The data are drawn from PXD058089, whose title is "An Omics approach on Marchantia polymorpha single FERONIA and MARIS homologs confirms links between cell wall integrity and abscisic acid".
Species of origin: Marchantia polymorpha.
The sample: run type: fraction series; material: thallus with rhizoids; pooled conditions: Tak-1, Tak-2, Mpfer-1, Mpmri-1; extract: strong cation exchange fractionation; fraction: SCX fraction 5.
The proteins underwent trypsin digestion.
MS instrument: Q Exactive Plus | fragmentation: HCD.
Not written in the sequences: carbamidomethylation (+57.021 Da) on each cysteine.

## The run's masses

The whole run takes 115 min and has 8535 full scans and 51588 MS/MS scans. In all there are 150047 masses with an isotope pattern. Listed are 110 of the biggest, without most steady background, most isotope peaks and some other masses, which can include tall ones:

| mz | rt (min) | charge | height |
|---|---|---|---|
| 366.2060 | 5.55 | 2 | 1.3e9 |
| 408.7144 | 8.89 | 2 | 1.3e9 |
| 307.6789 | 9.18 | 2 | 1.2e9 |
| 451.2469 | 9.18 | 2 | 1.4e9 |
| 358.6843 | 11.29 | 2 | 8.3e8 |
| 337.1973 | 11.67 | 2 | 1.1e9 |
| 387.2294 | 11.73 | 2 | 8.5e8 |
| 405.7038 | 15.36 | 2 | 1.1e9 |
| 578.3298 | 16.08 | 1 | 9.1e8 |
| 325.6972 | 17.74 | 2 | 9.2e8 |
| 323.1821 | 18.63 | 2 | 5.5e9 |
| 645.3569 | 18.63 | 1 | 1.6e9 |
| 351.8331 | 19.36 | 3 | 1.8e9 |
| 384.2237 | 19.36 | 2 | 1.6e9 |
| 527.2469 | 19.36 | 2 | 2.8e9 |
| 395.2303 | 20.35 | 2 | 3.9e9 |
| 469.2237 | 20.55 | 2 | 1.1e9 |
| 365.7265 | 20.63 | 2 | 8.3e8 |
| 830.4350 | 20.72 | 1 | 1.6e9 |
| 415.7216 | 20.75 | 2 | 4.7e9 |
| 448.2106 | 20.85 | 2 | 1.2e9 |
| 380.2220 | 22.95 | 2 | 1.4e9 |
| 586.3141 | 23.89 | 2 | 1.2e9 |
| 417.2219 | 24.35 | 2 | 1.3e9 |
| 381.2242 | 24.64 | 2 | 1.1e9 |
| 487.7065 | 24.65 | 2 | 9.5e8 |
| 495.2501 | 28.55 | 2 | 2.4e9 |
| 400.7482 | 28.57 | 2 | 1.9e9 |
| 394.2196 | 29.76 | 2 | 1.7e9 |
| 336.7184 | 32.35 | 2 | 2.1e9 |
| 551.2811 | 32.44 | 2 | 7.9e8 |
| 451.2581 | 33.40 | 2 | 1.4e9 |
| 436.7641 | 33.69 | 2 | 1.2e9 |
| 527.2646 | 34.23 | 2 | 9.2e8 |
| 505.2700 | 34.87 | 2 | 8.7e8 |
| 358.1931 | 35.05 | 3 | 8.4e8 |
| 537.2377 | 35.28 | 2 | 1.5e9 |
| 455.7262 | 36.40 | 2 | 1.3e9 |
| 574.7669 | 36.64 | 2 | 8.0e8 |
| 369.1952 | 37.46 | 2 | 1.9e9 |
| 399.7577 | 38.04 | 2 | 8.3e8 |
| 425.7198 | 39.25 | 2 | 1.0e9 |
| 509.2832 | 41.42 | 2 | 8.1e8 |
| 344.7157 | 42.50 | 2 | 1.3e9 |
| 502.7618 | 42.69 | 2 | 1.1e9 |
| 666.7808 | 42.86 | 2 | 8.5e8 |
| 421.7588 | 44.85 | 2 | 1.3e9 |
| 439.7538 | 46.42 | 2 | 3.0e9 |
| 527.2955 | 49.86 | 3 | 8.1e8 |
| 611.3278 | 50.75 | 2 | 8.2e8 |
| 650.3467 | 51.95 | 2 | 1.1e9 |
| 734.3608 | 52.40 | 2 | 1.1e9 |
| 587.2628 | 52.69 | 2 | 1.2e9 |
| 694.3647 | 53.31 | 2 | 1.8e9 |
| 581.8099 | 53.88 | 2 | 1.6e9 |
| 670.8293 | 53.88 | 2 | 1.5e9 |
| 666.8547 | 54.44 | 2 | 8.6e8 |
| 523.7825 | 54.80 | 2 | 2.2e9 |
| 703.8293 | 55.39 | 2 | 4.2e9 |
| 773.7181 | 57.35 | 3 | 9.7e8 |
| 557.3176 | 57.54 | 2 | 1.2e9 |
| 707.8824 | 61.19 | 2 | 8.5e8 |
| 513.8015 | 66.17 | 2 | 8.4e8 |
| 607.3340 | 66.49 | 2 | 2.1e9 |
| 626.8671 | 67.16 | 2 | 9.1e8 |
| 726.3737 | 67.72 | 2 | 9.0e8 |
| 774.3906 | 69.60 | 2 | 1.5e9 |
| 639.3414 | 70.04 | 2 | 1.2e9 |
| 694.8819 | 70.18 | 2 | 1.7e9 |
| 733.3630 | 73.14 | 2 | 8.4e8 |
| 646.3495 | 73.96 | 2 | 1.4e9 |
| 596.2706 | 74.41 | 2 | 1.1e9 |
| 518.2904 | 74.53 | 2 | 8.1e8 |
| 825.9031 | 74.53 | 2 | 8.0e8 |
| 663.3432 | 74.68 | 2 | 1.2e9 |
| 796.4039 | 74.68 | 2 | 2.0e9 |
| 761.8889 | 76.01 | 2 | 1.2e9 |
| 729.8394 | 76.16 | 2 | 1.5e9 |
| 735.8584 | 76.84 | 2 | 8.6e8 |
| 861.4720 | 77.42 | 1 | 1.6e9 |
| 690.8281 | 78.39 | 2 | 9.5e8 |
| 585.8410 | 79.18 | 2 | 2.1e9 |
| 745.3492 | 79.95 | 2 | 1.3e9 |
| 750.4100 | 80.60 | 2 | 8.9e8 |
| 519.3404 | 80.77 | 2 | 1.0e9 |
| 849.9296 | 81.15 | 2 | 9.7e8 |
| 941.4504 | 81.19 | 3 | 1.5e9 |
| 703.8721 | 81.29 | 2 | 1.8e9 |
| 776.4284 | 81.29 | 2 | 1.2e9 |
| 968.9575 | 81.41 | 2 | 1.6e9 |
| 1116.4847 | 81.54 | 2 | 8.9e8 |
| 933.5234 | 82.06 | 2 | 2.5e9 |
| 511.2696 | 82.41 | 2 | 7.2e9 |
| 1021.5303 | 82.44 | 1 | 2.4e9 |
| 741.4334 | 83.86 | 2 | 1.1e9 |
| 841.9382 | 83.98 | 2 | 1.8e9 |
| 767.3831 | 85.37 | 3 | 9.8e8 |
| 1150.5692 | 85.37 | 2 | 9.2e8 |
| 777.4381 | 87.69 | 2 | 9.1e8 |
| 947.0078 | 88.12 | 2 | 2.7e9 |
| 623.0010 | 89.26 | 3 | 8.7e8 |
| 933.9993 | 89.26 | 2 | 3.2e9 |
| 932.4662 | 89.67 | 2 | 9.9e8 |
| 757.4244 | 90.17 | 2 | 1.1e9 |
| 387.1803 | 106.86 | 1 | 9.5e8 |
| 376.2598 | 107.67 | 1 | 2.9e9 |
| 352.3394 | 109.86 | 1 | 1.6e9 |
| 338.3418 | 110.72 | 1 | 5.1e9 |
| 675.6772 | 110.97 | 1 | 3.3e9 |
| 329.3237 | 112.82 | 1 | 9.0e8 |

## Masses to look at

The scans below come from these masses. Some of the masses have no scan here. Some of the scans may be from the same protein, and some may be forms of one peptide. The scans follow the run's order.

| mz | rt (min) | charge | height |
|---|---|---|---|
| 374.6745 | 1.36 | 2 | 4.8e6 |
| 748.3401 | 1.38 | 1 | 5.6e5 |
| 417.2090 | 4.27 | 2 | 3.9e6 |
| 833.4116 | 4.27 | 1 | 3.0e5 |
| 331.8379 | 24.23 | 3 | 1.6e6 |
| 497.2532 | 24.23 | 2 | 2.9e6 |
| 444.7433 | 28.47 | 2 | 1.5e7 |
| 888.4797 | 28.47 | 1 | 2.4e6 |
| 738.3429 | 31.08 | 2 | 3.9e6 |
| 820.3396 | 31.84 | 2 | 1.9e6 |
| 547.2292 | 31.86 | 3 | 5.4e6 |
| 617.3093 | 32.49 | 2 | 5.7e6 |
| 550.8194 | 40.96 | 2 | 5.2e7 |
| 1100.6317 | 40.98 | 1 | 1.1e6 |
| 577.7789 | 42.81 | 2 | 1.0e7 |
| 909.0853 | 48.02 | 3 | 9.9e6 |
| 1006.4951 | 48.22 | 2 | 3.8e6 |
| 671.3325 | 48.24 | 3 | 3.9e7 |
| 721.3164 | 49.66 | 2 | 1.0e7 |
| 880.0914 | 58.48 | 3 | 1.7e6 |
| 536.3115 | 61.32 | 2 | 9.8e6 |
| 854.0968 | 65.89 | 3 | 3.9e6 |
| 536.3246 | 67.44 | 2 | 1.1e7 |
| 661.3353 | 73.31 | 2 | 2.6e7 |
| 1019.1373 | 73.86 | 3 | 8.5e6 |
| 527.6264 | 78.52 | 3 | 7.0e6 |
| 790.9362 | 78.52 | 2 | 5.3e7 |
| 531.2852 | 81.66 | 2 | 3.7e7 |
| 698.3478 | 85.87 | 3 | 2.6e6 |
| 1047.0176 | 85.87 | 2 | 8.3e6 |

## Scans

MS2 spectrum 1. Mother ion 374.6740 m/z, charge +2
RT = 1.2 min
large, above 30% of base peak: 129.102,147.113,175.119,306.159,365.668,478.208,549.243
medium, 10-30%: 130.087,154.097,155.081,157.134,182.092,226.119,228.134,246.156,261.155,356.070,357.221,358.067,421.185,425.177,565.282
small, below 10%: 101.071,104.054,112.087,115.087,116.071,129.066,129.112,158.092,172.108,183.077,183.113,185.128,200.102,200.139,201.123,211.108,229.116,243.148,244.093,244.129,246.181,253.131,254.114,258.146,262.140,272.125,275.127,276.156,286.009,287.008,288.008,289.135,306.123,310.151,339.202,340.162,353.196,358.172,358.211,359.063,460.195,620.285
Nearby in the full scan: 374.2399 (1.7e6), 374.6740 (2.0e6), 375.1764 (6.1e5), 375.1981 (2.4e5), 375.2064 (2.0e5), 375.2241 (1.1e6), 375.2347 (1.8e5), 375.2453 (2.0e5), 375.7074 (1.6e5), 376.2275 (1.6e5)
Ions assigned:
101.071 → a1
104.054 → imm M
112.087 → imm R-NH3
129.066 → int AG
129.112 → imm R
158.092 → y1-NH3
172.108 → a2
175.119 → y1
182.092 → b2-H2O
183.077 → b2-NH3
200.102 → b2
243.148 → a3
244.093 → int AGD
253.131 → b3-H2O
254.114 → b3-NH3
275.127 → y5 2+
289.135 → y2-NH3
306.159 → y2
310.151 → b4-H2O
365.668 → p-H2O 2+
421.185 → y3
425.177 → b5-H2O
460.195 → y4-H2O
478.208 → y4
549.243 → y5
620.285 → y6
Best candidate: QAAGDMR, very strong

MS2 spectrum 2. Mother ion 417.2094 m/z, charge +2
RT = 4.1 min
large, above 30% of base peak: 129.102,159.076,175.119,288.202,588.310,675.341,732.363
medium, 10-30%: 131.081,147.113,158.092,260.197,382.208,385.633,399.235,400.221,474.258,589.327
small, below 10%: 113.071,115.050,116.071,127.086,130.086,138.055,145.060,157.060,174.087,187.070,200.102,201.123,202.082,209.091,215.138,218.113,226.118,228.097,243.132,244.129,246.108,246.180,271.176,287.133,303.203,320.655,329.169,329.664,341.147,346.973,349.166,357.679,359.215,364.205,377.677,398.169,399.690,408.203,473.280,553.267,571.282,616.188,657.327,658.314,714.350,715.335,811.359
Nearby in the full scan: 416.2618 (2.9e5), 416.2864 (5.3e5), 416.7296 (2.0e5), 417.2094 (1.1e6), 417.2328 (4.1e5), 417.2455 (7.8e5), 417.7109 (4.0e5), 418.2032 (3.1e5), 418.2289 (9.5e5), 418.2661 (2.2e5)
Ions assigned:
131.081 → a2
145.060 → int GS
158.092 → y1-NH3
159.076 → b2
174.087 → int SN-CO
175.119 → y1
187.070 → int GE
202.082 → int SN
215.138 → int EI-CO
218.113 → a3
228.097 → b3-H2O
243.132 → int EI
246.108 → b3
271.176 → y2-NH3
288.202 → y2
329.169 → y6-H2O 2+
329.664 → y6-NH3 2+
357.679 → y7-H2O 2+
399.235 → y3-H2O
400.221 → y3-NH3
408.203 → p-H2O 2+
571.282 → y5-NH3
588.310 → y5
657.327 → y6-H2O
658.314 → y6-NH3
675.341 → y6
714.350 → y7-H2O
715.335 → y7-NH3
732.363 → y7
Best candidate: TGSNGEIR, strong

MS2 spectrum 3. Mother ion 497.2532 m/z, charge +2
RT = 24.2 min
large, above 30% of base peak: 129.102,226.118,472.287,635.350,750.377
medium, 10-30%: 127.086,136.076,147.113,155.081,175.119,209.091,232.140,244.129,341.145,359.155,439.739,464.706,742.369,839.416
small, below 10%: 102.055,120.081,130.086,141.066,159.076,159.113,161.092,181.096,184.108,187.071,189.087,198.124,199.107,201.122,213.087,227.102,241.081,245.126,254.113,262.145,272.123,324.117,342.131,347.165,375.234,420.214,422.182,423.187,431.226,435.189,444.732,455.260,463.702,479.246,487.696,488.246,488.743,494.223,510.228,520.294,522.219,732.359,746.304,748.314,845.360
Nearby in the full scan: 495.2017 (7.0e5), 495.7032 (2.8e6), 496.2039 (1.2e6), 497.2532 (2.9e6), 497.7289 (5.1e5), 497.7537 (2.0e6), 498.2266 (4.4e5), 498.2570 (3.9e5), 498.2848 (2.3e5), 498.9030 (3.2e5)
Ions assigned:
136.076 → imm Y
175.119 → y1
201.122 → int LS
226.118 → b2-H2O
227.102 → b2-NH3
244.129 → b2
245.126 → y2-NH3
341.145 → b3-H2O
342.131 → b3-NH3
359.155 → b3
375.234 → y3
431.226 → y7-NH3 2+
439.739 → y7 2+
455.260 → y4-NH3
472.287 → y4
488.246 → p-H2O 2+
488.743 → p-NH3 2+
494.223 → a4
522.219 → b4
635.350 → y5
732.359 → b6
750.377 → y6
Best candidate: DKDYPLSR, very strong

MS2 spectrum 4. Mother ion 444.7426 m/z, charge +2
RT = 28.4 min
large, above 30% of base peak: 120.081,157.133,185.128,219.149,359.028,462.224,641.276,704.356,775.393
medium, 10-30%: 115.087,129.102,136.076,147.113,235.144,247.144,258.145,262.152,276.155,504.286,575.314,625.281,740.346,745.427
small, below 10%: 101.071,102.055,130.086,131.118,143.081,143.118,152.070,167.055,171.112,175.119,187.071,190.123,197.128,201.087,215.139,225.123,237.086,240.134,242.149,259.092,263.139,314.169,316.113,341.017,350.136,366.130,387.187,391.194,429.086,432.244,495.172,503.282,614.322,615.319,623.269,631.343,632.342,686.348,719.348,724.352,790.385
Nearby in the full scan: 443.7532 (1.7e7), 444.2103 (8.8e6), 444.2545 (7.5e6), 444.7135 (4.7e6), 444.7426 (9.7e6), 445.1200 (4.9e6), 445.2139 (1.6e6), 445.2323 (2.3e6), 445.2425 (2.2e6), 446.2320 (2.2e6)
Ions assigned:
102.055 → imm E
157.133 → a2
175.119 → y1
185.128 → b2
262.152 → y2
314.169 → b3
391.194 → y3
462.224 → y4
575.314 → y5
686.348 → y6-H2O
704.356 → y6
775.393 → y7
Best candidate: IAELAESR, very strong

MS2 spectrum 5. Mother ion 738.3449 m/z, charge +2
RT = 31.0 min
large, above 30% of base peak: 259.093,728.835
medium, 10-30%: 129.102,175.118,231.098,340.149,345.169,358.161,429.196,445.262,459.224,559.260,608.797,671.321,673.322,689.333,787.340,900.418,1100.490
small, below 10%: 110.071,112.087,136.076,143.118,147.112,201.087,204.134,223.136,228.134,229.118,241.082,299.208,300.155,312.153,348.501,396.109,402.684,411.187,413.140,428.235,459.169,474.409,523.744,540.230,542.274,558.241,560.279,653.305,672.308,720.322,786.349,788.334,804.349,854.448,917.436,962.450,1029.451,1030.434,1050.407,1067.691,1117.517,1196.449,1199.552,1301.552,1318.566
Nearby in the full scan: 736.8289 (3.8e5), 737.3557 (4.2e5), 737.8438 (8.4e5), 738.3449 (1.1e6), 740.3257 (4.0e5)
Ions assigned:
112.087 → imm R-NH3
175.118 → y1
201.087 → int AE
229.118 → int EV
231.098 → a2
241.082 → b2-H2O
259.093 → b2
300.155 → int EVA
340.149 → b3-H2O
358.161 → b3
402.684 → y6 2+
411.187 → b4-H2O
428.235 → y3-NH3
429.196 → b4
445.262 → y3
459.224 → y7 2+
523.744 → y8 2+
540.230 → b5-H2O
542.274 → y4-H2O
558.241 → b5
559.260 → y9 2+
560.279 → y4
608.797 → y10 2+
653.305 → b6-H2O
671.321 → b6
672.308 → y5-NH3
673.322 → y11 2+
689.333 → y5
728.835 → p-H2O 2+
786.349 → b7
787.340 → y6-NH3
804.349 → y6
900.418 → y7-NH3
917.436 → y7
1029.451 → y8-NH3
1030.434 → b9
1100.490 → y9-NH3
1117.517 → y9
1199.552 → y10-NH3
Best candidate: EEVAELDEDNRR selected as M+1, very strong

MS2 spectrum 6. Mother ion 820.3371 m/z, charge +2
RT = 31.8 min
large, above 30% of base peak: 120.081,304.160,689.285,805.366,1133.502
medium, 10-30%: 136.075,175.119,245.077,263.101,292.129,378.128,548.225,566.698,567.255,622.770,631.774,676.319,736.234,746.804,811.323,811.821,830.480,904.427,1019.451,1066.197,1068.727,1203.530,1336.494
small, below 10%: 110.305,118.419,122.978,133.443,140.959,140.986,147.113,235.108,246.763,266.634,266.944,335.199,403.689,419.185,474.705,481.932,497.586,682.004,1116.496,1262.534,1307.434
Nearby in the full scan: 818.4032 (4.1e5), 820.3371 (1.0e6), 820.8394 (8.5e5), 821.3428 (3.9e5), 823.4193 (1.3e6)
Ions assigned:
120.081 → imm F
175.119 → y1
235.108 → a2
245.077 → int DE
263.101 → b2
304.160 → y2
378.128 → b3
419.185 → y3
548.225 → y4
567.255 → y9 2+
622.770 → y10-H2O 2+
631.774 → y10 2+
676.319 → y5
689.285 → y11 2+
736.234 → b6
746.804 → y12 2+
805.366 → y6
811.323 → p-H2O 2+
811.821 → p-NH3 2+
904.427 → y7
1019.451 → y8
1116.496 → y9-NH3
1133.502 → y9
1262.534 → y10
1336.494 → b11
Best candidate: FDDENDVEKEDER, very strong

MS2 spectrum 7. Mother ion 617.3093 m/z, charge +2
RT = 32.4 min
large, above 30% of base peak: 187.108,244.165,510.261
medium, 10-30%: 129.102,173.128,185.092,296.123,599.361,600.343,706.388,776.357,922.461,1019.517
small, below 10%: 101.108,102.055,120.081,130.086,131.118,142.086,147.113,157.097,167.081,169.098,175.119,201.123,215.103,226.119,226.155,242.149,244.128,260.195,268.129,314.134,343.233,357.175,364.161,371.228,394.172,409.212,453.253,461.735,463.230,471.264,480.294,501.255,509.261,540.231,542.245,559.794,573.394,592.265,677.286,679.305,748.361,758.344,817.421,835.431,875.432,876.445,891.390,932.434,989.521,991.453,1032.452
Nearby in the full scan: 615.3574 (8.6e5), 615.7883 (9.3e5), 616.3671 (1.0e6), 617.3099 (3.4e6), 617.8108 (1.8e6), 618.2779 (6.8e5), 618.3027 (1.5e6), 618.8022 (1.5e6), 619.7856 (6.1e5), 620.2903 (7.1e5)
Ions assigned:
101.108 → imm K
102.055 → imm E
129.102 → y1-H2O
130.086 → y1-NH3
147.113 → y1
157.097 → int PS-CO
167.081 → int PS-H2O
185.092 → int PS
187.108 → a2
215.103 → b2
226.155 → y2-H2O
244.165 → y2
296.123 → int PSE-H2O
314.134 → int PSE
343.233 → y3
364.161 → int PEH
409.212 → y7-H2O 2+
461.735 → y8 2+
463.230 → int PEHV
480.294 → y4
501.255 → y9-H2O 2+
510.261 → y9 2+
540.231 → int PSEPE
559.794 → y10 2+
677.286 → int PSEPEH
706.388 → y6
817.421 → y7-H2O
835.431 → y7
891.390 → b8
922.461 → y8
1019.517 → y9
Best candidate: DVPSEPEHVPK, very strong

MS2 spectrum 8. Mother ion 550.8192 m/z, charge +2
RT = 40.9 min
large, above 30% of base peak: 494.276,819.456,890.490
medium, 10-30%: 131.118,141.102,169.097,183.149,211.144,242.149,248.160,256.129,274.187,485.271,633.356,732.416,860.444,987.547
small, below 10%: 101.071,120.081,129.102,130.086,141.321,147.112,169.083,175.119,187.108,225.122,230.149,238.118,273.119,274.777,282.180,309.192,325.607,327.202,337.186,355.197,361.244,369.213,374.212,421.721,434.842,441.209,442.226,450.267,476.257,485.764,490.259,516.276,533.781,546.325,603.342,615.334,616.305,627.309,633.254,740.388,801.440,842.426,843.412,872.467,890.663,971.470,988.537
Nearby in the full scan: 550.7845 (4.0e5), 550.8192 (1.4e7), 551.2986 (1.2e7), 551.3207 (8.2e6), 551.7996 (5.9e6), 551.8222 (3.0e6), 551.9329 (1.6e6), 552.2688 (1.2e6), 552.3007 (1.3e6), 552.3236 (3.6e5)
Ions assigned:
101.071 → imm Q
129.102 → y1-H2O
130.086 → y1-NH3
141.102 → int PA-CO
147.112 → y1
169.097 → int PA
183.149 → a2
187.108 → int SV
211.144 → b2
230.149 → y2-H2O
238.118 → int PAS-H2O
242.149 → int QI
248.160 → y2
256.129 → int PAS
273.119 → int SGQ
282.180 → b3
355.197 → int PASV
361.244 → y3
369.213 → b4
442.226 → int PASVS
450.267 → b5-H2O
485.271 → y10-H2O 2+
485.764 → y10-NH3 2+
494.276 → y10 2+
546.325 → y5
633.356 → y6
732.416 → y7
740.388 → b8
801.440 → y8-H2O
819.456 → y8
890.490 → y9
987.547 → y10
Best candidate: IPASVSGQITK, very strong

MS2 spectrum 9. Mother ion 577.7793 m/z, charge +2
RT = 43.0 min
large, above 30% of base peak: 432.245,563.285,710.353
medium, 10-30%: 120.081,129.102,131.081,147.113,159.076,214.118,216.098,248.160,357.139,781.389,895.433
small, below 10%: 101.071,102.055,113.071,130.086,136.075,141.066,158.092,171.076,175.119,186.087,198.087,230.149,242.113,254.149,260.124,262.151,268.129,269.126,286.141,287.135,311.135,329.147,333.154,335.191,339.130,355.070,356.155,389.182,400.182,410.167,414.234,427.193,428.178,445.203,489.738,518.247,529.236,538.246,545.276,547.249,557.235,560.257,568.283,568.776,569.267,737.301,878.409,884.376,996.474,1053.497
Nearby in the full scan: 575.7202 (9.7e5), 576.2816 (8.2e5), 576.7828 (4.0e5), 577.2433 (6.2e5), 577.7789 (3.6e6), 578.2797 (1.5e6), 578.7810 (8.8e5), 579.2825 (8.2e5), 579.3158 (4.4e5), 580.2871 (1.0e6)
Ions assigned:
120.081 → imm F
129.102 → y1-H2O
130.086 → y1-NH3
131.081 → a2
141.066 → b2-H2O
147.113 → y1
158.092 → int NA-CO
159.076 → b2
186.087 → int NA
198.087 → int TN-H2O
216.098 → int TN
230.149 → y2-H2O
242.113 → b3-H2O
248.160 → y2
260.124 → b3
268.129 → int PST-H2O
269.126 → int TNA-H2O
286.141 → int PST
287.135 → int TNA
333.154 → int NAF
335.191 → y3
356.155 → b4-H2O
357.139 → b4-NH3
414.234 → y4-H2O
427.193 → b5-H2O
428.178 → b5-NH3
432.245 → y4
445.203 → b5
489.738 → y9-H2O 2+
518.247 → y10-H2O 2+
545.276 → y5-H2O
563.285 → y5
568.776 → p-H2O 2+
569.267 → p-NH3 2+
710.353 → y6
781.389 → y7
878.409 → y8-NH3
895.433 → y8
996.474 → y9
1053.497 → y10
Best candidate: TGTNAFMPSTK, very strong

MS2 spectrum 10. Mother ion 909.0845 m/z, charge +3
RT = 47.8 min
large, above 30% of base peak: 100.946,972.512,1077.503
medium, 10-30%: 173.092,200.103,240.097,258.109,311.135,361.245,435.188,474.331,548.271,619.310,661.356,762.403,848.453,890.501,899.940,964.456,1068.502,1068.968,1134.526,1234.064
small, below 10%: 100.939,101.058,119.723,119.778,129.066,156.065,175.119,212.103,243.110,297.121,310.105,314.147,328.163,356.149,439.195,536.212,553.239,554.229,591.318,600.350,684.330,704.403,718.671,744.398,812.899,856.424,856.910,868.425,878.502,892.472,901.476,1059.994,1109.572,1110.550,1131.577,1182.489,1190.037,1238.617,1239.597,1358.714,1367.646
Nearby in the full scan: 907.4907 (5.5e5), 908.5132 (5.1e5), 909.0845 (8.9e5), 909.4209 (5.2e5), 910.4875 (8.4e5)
Ions assigned:
175.119 → y1
200.103 → int QA
212.103 → int NP
240.097 → b2-H2O
243.110 → int QN
258.109 → b2
311.135 → b3-H2O
314.147 → int AQN
328.163 → int QAQ
439.195 → b4-H2O
553.239 → b5-H2O
554.229 → b5-NH3
600.350 → y5
684.330 → y12 2+
812.899 → y15 2+
856.424 → y16 2+
899.940 → y17 2+
964.456 → y18 2+
972.512 → y9
1068.502 → y20-H2O 2+
1077.503 → y20 2+
1109.572 → y10
1134.526 → y21 2+
1190.037 → y22-NH3 2+
1234.064 → y23 2+
1238.617 → y11
1367.646 → y12
Best candidate: EQAQNPEESSASVEEHPTSSPLSQR selected as M+1, very strong

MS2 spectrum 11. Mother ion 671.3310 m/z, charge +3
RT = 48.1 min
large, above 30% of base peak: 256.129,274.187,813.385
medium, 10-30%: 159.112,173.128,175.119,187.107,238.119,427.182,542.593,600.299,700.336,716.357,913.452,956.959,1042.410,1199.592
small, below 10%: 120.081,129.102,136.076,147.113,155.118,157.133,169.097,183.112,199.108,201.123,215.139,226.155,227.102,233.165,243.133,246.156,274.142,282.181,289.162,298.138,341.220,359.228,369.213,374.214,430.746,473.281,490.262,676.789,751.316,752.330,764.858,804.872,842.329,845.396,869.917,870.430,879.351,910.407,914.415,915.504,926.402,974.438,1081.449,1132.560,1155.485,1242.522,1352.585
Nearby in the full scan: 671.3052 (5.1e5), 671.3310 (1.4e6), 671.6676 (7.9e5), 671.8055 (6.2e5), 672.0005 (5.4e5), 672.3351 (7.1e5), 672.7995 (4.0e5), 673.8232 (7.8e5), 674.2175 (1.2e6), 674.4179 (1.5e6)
Ions assigned:
159.112 → a2
169.097 → b2-H2O
173.128 → int SL-CO
175.119 → y1
183.112 → int SL-H2O
187.107 → b2
199.108 → int PE-CO
201.123 → int SL
226.155 → int PK
227.102 → int PE
256.129 → b3-H2O
274.142 → b3
274.187 → y2
298.138 → int PEA
369.213 → b4-H2O
427.182 → int PEAE
490.262 → y4
600.299 → y10 2+
700.336 → y12 2+
716.357 → y6
764.858 → y13 2+
804.872 → y14-NH3 2+
845.396 → y7
913.452 → y16 2+
956.959 → y17 2+
974.438 → y8
1199.592 → y10
Best candidate: VSSLPEAEPKEEPETDVR, very strong

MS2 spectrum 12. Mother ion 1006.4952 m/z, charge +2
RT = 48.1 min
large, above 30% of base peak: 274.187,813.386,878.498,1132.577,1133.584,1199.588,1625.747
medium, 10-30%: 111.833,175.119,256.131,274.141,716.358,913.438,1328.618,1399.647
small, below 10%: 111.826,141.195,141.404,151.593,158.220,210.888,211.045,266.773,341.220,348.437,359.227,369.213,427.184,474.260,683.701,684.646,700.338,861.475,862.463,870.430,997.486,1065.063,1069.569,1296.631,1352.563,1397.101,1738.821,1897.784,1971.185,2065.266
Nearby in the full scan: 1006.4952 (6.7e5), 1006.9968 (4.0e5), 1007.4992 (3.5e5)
The same neutral mass as scan 11, in a different charge state and at about the same time. Shared peaks include that scan's b3, y1, y2, y6, y10, y12 2+ and y16 2+.
Ions assigned:
175.119 → y1
256.131 → b3-H2O
274.141 → b3
274.187 → y2
369.213 → b4-H2O
427.184 → int PEAE
700.338 → y12 2+
716.358 → y6
813.386 → b8
913.438 → y16 2+
997.486 → p-H2O 2+
1199.588 → y10
1296.631 → b12
1328.618 → y11
1399.647 → y12
1625.747 → y14
1738.821 → b16
Best candidate: VSSLPEAEPKEEPETDVR, very strong

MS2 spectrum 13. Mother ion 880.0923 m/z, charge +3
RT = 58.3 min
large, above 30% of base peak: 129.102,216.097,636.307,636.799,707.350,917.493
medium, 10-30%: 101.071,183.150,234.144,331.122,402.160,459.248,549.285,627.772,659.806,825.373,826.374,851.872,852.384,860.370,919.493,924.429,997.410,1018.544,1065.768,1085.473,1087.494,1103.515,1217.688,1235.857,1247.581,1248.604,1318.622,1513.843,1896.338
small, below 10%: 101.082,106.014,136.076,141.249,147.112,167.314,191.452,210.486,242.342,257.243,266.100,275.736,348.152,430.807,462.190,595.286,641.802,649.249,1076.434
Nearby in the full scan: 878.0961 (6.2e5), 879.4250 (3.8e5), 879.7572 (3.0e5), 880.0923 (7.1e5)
Ions assigned:
101.071 → a1
129.102 → y1-H2O
147.112 → y1
216.097 → b2
234.144 → y2
331.122 → b3
402.160 → int SQAD
459.248 → y9 2+
549.285 → y5
636.307 → y6
659.806 → b12 2+
707.350 → y7
851.872 → b16-NH3 2+
860.370 → b16 2+
917.493 → y9
1018.544 → y10
1103.515 → b10
1247.581 → y12
1318.622 → b12
Best candidate: QSDLKSEDTVSQADNTPLASSVESK selected as M+2, strong

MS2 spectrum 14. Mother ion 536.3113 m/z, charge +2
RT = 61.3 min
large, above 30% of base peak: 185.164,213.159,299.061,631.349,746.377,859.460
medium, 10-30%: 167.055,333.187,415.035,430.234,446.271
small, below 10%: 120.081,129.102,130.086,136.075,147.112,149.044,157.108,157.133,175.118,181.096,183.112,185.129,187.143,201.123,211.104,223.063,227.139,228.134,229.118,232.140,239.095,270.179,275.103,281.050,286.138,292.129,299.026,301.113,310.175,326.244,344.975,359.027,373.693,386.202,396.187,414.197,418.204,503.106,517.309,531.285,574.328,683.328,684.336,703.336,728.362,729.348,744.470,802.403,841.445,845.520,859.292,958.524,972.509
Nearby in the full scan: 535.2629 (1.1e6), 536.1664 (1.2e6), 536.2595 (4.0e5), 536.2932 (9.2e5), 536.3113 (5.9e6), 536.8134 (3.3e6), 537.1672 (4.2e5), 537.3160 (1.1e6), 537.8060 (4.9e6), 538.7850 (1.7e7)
Ions assigned:
157.108 → y1-H2O
157.133 → int AI-CO
175.118 → y1
185.129 → int AI
185.164 → a2
201.123 → int LN(deam)-CO
213.159 → b2
229.118 → int LN(deam)
232.140 → y2
286.138 → int LN(deam)G
301.113 → int N(deam)GGA
326.244 → b3
333.187 → y3
373.693 → y8 2+
430.234 → y9 2+
446.271 → y4
517.309 → y5
574.328 → y6
631.349 → y7
728.362 → y8-H2O
729.348 → y8-NH3
746.377 → y8
841.445 → y9-H2O
859.460 → y9
958.524 → y10
Best candidate: LVLN(deam)GGAITGR, very strong

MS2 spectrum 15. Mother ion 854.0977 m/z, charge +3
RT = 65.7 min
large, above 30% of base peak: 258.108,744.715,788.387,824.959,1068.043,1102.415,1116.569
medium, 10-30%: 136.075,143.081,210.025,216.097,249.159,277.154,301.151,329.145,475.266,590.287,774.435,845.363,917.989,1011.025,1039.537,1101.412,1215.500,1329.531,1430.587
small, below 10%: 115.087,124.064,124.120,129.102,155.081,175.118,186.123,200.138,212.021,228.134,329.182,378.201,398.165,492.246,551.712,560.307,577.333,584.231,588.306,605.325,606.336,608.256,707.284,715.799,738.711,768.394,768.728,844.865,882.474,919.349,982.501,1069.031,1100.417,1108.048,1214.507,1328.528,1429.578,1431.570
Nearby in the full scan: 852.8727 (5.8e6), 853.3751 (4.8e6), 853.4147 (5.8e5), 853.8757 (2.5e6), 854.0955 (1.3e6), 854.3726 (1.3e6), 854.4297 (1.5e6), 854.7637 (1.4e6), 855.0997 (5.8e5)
Ions assigned:
115.087 → a2
143.081 → b2
175.118 → y1
258.108 → b3
301.151 → a4
329.145 → b4
329.182 → int SLGA
398.165 → int PGGGE
768.394 → y25 3+
768.728 → y25 3+ isotope
774.435 → y16 2+
824.959 → y17 2+
882.474 → y18 2+
917.989 → y19 2+
1011.025 → y21 2+
1039.537 → y22 2+
1068.043 → y23 2+
1108.048 → y24-NH3 2+
1116.569 → y24 2+
Best candidate: AADAPGGGEADTPSLGAAGPSLPARPTR, strong

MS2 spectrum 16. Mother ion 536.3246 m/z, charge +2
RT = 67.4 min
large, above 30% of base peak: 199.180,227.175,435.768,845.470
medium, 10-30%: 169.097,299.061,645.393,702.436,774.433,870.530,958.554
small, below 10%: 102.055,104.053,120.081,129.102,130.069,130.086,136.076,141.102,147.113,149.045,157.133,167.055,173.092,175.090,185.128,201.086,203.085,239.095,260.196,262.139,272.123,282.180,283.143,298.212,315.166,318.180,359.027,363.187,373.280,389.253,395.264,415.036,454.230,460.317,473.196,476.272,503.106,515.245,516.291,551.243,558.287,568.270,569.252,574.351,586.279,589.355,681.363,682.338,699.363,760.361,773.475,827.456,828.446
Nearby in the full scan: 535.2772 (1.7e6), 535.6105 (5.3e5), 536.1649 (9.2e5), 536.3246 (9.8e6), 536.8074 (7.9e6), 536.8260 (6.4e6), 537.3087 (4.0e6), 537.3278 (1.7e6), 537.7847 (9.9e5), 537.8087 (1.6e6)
Ions assigned:
102.055 → imm E
129.102 → y1-H2O
130.086 → y1-NH3
147.113 → y1
157.133 → int LA-CO
173.092 → int AE-CO
185.128 → int LA
199.180 → a2
201.086 → int AE
227.175 → b2
260.196 → y2
272.123 → int AEA
298.212 → b3
315.166 → int NSL
373.280 → y3
460.317 → y4
574.351 → y5
645.393 → y6
682.338 → b7-NH3
699.363 → b7
774.433 → y7
827.456 → y8-H2O
828.446 → y8-NH3
845.470 → y8
958.554 → y9
Best candidate: ILAEANSLLK, very strong
Apparently also in the isolation window: MAPAIILTDK (2+), giving b2 203.085, y2 262.139, y3 363.187, y4 476.272, y5 589.355, y6 702.436, y7 773.475, y8 870.530

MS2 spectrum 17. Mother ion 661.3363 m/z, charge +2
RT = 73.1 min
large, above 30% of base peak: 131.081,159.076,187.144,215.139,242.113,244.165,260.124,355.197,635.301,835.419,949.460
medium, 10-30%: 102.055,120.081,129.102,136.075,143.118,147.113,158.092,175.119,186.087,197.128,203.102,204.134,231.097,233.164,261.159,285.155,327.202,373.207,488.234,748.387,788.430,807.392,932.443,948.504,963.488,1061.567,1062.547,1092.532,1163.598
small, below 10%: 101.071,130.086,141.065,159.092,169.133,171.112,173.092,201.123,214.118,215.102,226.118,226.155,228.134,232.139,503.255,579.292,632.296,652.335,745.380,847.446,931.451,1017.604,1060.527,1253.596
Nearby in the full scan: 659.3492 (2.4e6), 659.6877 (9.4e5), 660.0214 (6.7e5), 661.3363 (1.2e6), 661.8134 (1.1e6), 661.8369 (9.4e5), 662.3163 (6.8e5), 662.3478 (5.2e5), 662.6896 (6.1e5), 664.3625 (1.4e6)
Ions assigned:
102.055 → imm E
120.081 → imm F
129.102 → y1-H2O
130.086 → y1-NH3
131.081 → a2
141.065 → b2-H2O
147.113 → y1
159.076 → b2
173.092 → int AT
187.144 → int TI-CO
197.128 → int TI-H2O
201.123 → int SI
215.139 → int TI
226.155 → y2-H2O
228.134 → int IN
233.164 → int IF-CO
242.113 → b3-H2O
244.165 → y2
260.124 → b3
261.159 → int IF
355.197 → b4-H2O
373.207 → b4
488.234 → y4
635.301 → y5
652.335 → p-H2O 2+
748.387 → y6
835.419 → y7
931.451 → b9-H2O
932.443 → b9-NH3
949.460 → b9
1062.547 → y9
1163.598 → y10
Best candidate: SATINSIFDEPK, very strong

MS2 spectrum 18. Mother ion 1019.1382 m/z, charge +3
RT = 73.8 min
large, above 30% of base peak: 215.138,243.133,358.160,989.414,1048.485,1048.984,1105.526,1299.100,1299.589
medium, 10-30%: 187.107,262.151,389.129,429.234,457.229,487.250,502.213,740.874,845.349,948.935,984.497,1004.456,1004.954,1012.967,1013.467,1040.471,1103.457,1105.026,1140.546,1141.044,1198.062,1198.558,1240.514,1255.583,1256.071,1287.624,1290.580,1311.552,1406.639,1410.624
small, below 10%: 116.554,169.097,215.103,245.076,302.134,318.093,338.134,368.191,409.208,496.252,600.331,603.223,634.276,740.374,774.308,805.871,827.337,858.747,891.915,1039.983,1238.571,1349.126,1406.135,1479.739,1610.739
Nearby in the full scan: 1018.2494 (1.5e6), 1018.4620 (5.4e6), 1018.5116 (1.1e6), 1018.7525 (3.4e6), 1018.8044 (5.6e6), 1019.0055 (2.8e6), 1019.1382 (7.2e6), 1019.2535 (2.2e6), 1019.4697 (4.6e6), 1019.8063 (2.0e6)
Ions assigned:
169.097 → int VS-H2O
187.107 → int VS
215.103 → int DV
215.138 → a2
243.133 → b2
245.076 → int ED
262.151 → y2
302.134 → int DVS
318.093 → int SDD
358.160 → b3
389.129 → int SDDA
429.234 → a4
457.229 → b4
634.276 → y5
774.308 → b7
805.871 → y14 2+
827.337 → b8-H2O
845.349 → b8
891.915 → y16 2+
948.935 → y17 2+
989.414 → y8
1004.456 → y18-NH3 2+
1004.954 → y18-NH3 2+ isotope
1012.967 → y18 2+
1013.467 → y18 2+ isotope
1048.485 → y19 2+
1048.984 → y19 2+ isotope
1103.457 → y9
1105.026 → y20 2+
1105.526 → y20 2+ isotope
1140.546 → y21 2+
1141.044 → y21 2+ isotope
1198.062 → y22 2+
1198.558 → y22 2+ isotope
1240.514 → y10
1255.583 → y23 2+
1290.580 → y24-NH3 2+
1299.100 → y24 2+
1311.552 → y11
1406.135 → y26 2+
1406.639 → y26 2+ isotope
1410.624 → y12
1610.739 → y14
Best candidate: LEDVSDDAIAQNTATVVAHNPEENEESR selected as M+2, very strong

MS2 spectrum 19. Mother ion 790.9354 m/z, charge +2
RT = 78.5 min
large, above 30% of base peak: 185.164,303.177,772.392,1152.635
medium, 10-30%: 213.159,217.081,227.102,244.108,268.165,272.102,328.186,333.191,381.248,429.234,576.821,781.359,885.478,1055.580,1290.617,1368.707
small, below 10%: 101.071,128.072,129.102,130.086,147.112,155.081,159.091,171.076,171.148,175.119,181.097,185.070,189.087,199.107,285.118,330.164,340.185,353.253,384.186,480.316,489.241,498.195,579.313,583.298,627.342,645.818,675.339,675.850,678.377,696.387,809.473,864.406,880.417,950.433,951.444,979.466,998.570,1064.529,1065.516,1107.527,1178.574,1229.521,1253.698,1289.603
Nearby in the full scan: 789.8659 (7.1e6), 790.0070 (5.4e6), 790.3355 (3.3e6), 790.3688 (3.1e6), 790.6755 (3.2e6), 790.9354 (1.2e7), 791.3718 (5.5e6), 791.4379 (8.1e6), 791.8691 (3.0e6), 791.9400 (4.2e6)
Ions assigned:
101.071 → imm Q
155.081 → int PG
175.119 → y1
181.097 → int TP-H2O
185.164 → a2
189.087 → int DT-CO
199.107 → int TP
213.159 → b2
217.081 → int DT
268.165 → int PGL
303.177 → y2
328.186 → b3
330.164 → int IDT
381.248 → int PGLL
429.234 → b4
489.241 → y4
576.821 → y11 2+
627.342 → y12 2+
675.339 → y6
675.850 → y13-H2O 2+
678.377 → b7-H2O
696.387 → b7
772.392 → y7
809.473 → b8
885.478 → y8
998.570 → y9
1055.580 → y10
1152.635 → y11
1368.707 → y13
Best candidate: VIDTPGLLPSVADQR, very strong

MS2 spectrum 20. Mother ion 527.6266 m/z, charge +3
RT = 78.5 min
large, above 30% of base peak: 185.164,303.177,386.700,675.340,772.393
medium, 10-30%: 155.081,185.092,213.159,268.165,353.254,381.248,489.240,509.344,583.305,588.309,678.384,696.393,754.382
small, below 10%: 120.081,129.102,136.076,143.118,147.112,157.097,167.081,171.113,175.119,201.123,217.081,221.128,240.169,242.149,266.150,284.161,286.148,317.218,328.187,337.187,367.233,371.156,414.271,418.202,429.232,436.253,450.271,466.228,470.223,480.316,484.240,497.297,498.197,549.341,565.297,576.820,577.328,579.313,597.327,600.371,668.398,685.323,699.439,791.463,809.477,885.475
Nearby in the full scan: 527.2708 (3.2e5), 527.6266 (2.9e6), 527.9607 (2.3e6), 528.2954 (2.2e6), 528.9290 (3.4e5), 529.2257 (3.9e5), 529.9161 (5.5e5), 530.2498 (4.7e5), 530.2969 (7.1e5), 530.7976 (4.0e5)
Same neutral mass as scan 19, in a different charge state and at about the same time. Recurring here: that scan's b8, y1, y2, y4, y6, y7, y8 and y11 2+.
Ions assigned:
143.118 → int GL-CO
155.081 → int PG
157.097 → int PS-CO
167.081 → int PS-H2O
171.113 → int GL
175.119 → y1
185.092 → int PS
185.164 → a2
213.159 → b2
217.081 → int DT
266.150 → int PSV-H2O
268.165 → int PGL
284.161 → int PSV
286.148 → y2-NH3
303.177 → y2
328.187 → b3
371.156 → int DTPG
381.248 → int PGLL
386.700 → y7 2+
418.202 → y3
429.232 → b4
470.223 → int PSVAD
489.240 → y4
565.297 → b6-H2O
576.820 → y11 2+
583.305 → b6
588.309 → y5
668.398 → a7
675.340 → y6
678.384 → b7-H2O
696.393 → b7
754.382 → y7-H2O
772.393 → y7
791.463 → b8-H2O
809.477 → b8
885.475 → y8
Best candidate: VIDTPGLLPSVADQR, very strong

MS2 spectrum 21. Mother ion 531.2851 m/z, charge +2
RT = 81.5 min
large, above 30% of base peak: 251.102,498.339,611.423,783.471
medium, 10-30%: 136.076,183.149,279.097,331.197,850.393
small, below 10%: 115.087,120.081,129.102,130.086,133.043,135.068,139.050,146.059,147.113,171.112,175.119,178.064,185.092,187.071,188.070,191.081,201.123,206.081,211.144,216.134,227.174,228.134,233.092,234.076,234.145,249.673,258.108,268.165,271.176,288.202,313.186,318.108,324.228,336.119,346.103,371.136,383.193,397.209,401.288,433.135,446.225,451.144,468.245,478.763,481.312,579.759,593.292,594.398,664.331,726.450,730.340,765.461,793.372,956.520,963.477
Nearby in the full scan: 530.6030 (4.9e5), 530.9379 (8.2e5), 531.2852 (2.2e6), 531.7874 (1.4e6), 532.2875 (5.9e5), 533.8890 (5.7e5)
Ions assigned:
136.076 → imm Y
175.119 → y1
183.149 → int LP-CO
211.144 → int LP
227.174 → int LL
249.673 → y4 2+
251.102 → a2
271.176 → y2-NH3
279.097 → b2
288.202 → y2
318.108 → b3-H2O
324.228 → int LPL
336.119 → b3
383.193 → int GDLP
401.288 → y3
433.135 → b4-H2O
451.144 → b4
481.312 → y4-NH3
498.339 → y4
594.398 → y5-NH3
611.423 → y5
726.450 → y6
765.461 → y7-H2O
783.471 → y7
Best candidate: DYGDLPLLR, very strong

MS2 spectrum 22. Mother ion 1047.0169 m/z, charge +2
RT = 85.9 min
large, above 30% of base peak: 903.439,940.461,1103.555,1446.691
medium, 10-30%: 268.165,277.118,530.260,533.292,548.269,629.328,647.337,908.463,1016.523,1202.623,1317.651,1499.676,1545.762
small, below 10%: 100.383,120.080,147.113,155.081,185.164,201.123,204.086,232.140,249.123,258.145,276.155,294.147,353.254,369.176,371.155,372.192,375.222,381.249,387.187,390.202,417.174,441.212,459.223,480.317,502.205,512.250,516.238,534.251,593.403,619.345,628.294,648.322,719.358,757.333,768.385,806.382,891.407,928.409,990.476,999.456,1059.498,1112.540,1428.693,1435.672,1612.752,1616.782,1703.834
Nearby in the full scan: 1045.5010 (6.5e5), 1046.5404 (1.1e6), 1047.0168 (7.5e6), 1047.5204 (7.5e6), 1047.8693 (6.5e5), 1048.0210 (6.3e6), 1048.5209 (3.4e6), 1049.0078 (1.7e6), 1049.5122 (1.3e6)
Ions assigned:
120.080 → imm F
147.113 → y1
201.123 → int LS
249.123 → a2
258.145 → y2-H2O
276.155 → y2
277.118 → b2
371.155 → int PSAD
372.192 → b3-H2O
375.222 → y3
387.187 → int SAVE
390.202 → b3
459.223 → b4-H2O
530.260 → b5-H2O
533.292 → y5
548.269 → b5
619.345 → a6
629.328 → b6-H2O
647.337 → b6
648.322 → y6
719.358 → y7
806.382 → y8
891.407 → b8
903.439 → y9
990.476 → b9
1016.523 → y10
1059.498 → b10-H2O
1103.555 → y11
1202.623 → y12
1317.651 → y13
1428.693 → y14-H2O
1446.691 → y14
1545.762 → y15
1703.834 → y17
Best candidate: EFLSAVEDVSLPSADSAVEK, very strong

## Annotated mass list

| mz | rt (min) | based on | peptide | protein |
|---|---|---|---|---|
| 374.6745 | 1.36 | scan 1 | QAAGDMR | AIG1-type G domain-containing protein (A0A176WM66) |
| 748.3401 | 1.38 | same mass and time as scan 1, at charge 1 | QAAGDMR | AIG1-type G domain-containing protein (A0A176WM66) |
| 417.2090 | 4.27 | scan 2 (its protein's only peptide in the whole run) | TGSNGEIR | Peroxidase (A0A176VQM9) (rests on one peptide) |
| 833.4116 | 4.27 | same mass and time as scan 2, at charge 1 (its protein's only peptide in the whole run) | TGSNGEIR | Peroxidase (A0A176VQM9) (rests on one peptide) |
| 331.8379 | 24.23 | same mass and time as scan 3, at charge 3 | DKDYPLSR | AIG1-type G domain-containing protein (A0A176WM66) |
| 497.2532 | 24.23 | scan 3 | DKDYPLSR | AIG1-type G domain-containing protein (A0A176WM66) |
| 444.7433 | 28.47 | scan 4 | IAELAESR | AIG1-type G domain-containing protein (A0A176WM66) |
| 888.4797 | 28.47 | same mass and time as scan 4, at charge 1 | IAELAESR | AIG1-type G domain-containing protein (A0A176WM66) |
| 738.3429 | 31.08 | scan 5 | EEVAELDEDNRR selected as M+1 | AIG1-type G domain-containing protein (A0A176WM66) |
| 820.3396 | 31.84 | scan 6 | FDDENDVEKEDER | AIG1-type G domain-containing protein (A0A176WM66) |
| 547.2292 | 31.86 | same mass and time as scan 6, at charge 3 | FDDENDVEKEDER | AIG1-type G domain-containing protein (A0A176WM66) |
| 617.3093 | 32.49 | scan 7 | DVPSEPEHVPK | AIG1-type G domain-containing protein (A0A176WM66) |
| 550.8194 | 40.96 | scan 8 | IPASVSGQITK | AIG1-type G domain-containing protein (A0A176WM66) |
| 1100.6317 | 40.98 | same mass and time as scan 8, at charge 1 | IPASVSGQITK | AIG1-type G domain-containing protein (A0A176WM66) |
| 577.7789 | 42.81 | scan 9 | TGTNAFMPSTK | AIG1-type G domain-containing protein (A0A176WM66) |
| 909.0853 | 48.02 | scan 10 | EQAQNPEESSASVEEHPTSSPLSQR selected as M+1 | AIG1-type G domain-containing protein (A0A176WM66) |
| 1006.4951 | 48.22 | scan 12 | VSSLPEAEPKEEPETDVR | AIG1-type G domain-containing protein (A0A176WM66) |
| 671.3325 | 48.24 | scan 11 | VSSLPEAEPKEEPETDVR | AIG1-type G domain-containing protein (A0A176WM66) |
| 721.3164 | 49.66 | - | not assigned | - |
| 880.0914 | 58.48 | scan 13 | QSDLKSEDTVSQADNTPLASSVESK selected as M+2 | AIG1-type G domain-containing protein (A0A176WM66) |
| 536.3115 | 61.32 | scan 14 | LVLN(deam)GGAITGR | AIG1-type G domain-containing protein (A0A176WM66) |
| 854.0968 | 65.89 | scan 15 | AADAPGGGEADTPSLGAAGPSLPARPTR | AIG1-type G domain-containing protein (A0A176WM66) |
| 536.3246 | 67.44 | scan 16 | ILAEANSLLK | AIG1-type G domain-containing protein (A0A176WM66) |
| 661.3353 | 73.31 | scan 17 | SATINSIFDEPK | AIG1-type G domain-containing protein (A0A176WM66) |
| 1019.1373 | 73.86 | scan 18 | LEDVSDDAIAQNTATVVAHNPEENEESR selected as M+2 | AIG1-type G domain-containing protein (A0A176WM66) |
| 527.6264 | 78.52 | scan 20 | VIDTPGLLPSVADQR | AIG1-type G domain-containing protein (A0A176WM66) |
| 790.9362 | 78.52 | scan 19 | VIDTPGLLPSVADQR | AIG1-type G domain-containing protein (A0A176WM66) |
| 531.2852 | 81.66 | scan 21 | DYGDLPLLR | AIG1-type G domain-containing protein (A0A176WM66) |
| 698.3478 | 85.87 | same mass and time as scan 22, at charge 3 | EFLSAVEDVSLPSADSAVEK | AIG1-type G domain-containing protein (A0A176WM66) |
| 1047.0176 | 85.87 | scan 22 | EFLSAVEDVSLPSADSAVEK | AIG1-type G domain-containing protein (A0A176WM66) |

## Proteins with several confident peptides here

- Scans 1, 3, 4, 5, 6, 7, 8, 9, 10, 11, 12, 13, 14, 15, 16, 17, 18, 19, 20, 21 and 22: 19 peptides of AIG1-type G domain-containing protein (AXG93_3296s1110, A0A176WM66). These scans cover residues 182-189, 219-243, 291-303, 542-552, 574-664, 776-803, 938-960, 976-990, 1023-1031, 1084-1090, 1133-1142, 1216-1227, 1348-1358, 1443-1453 and 1468-1475 of its 1610 residues.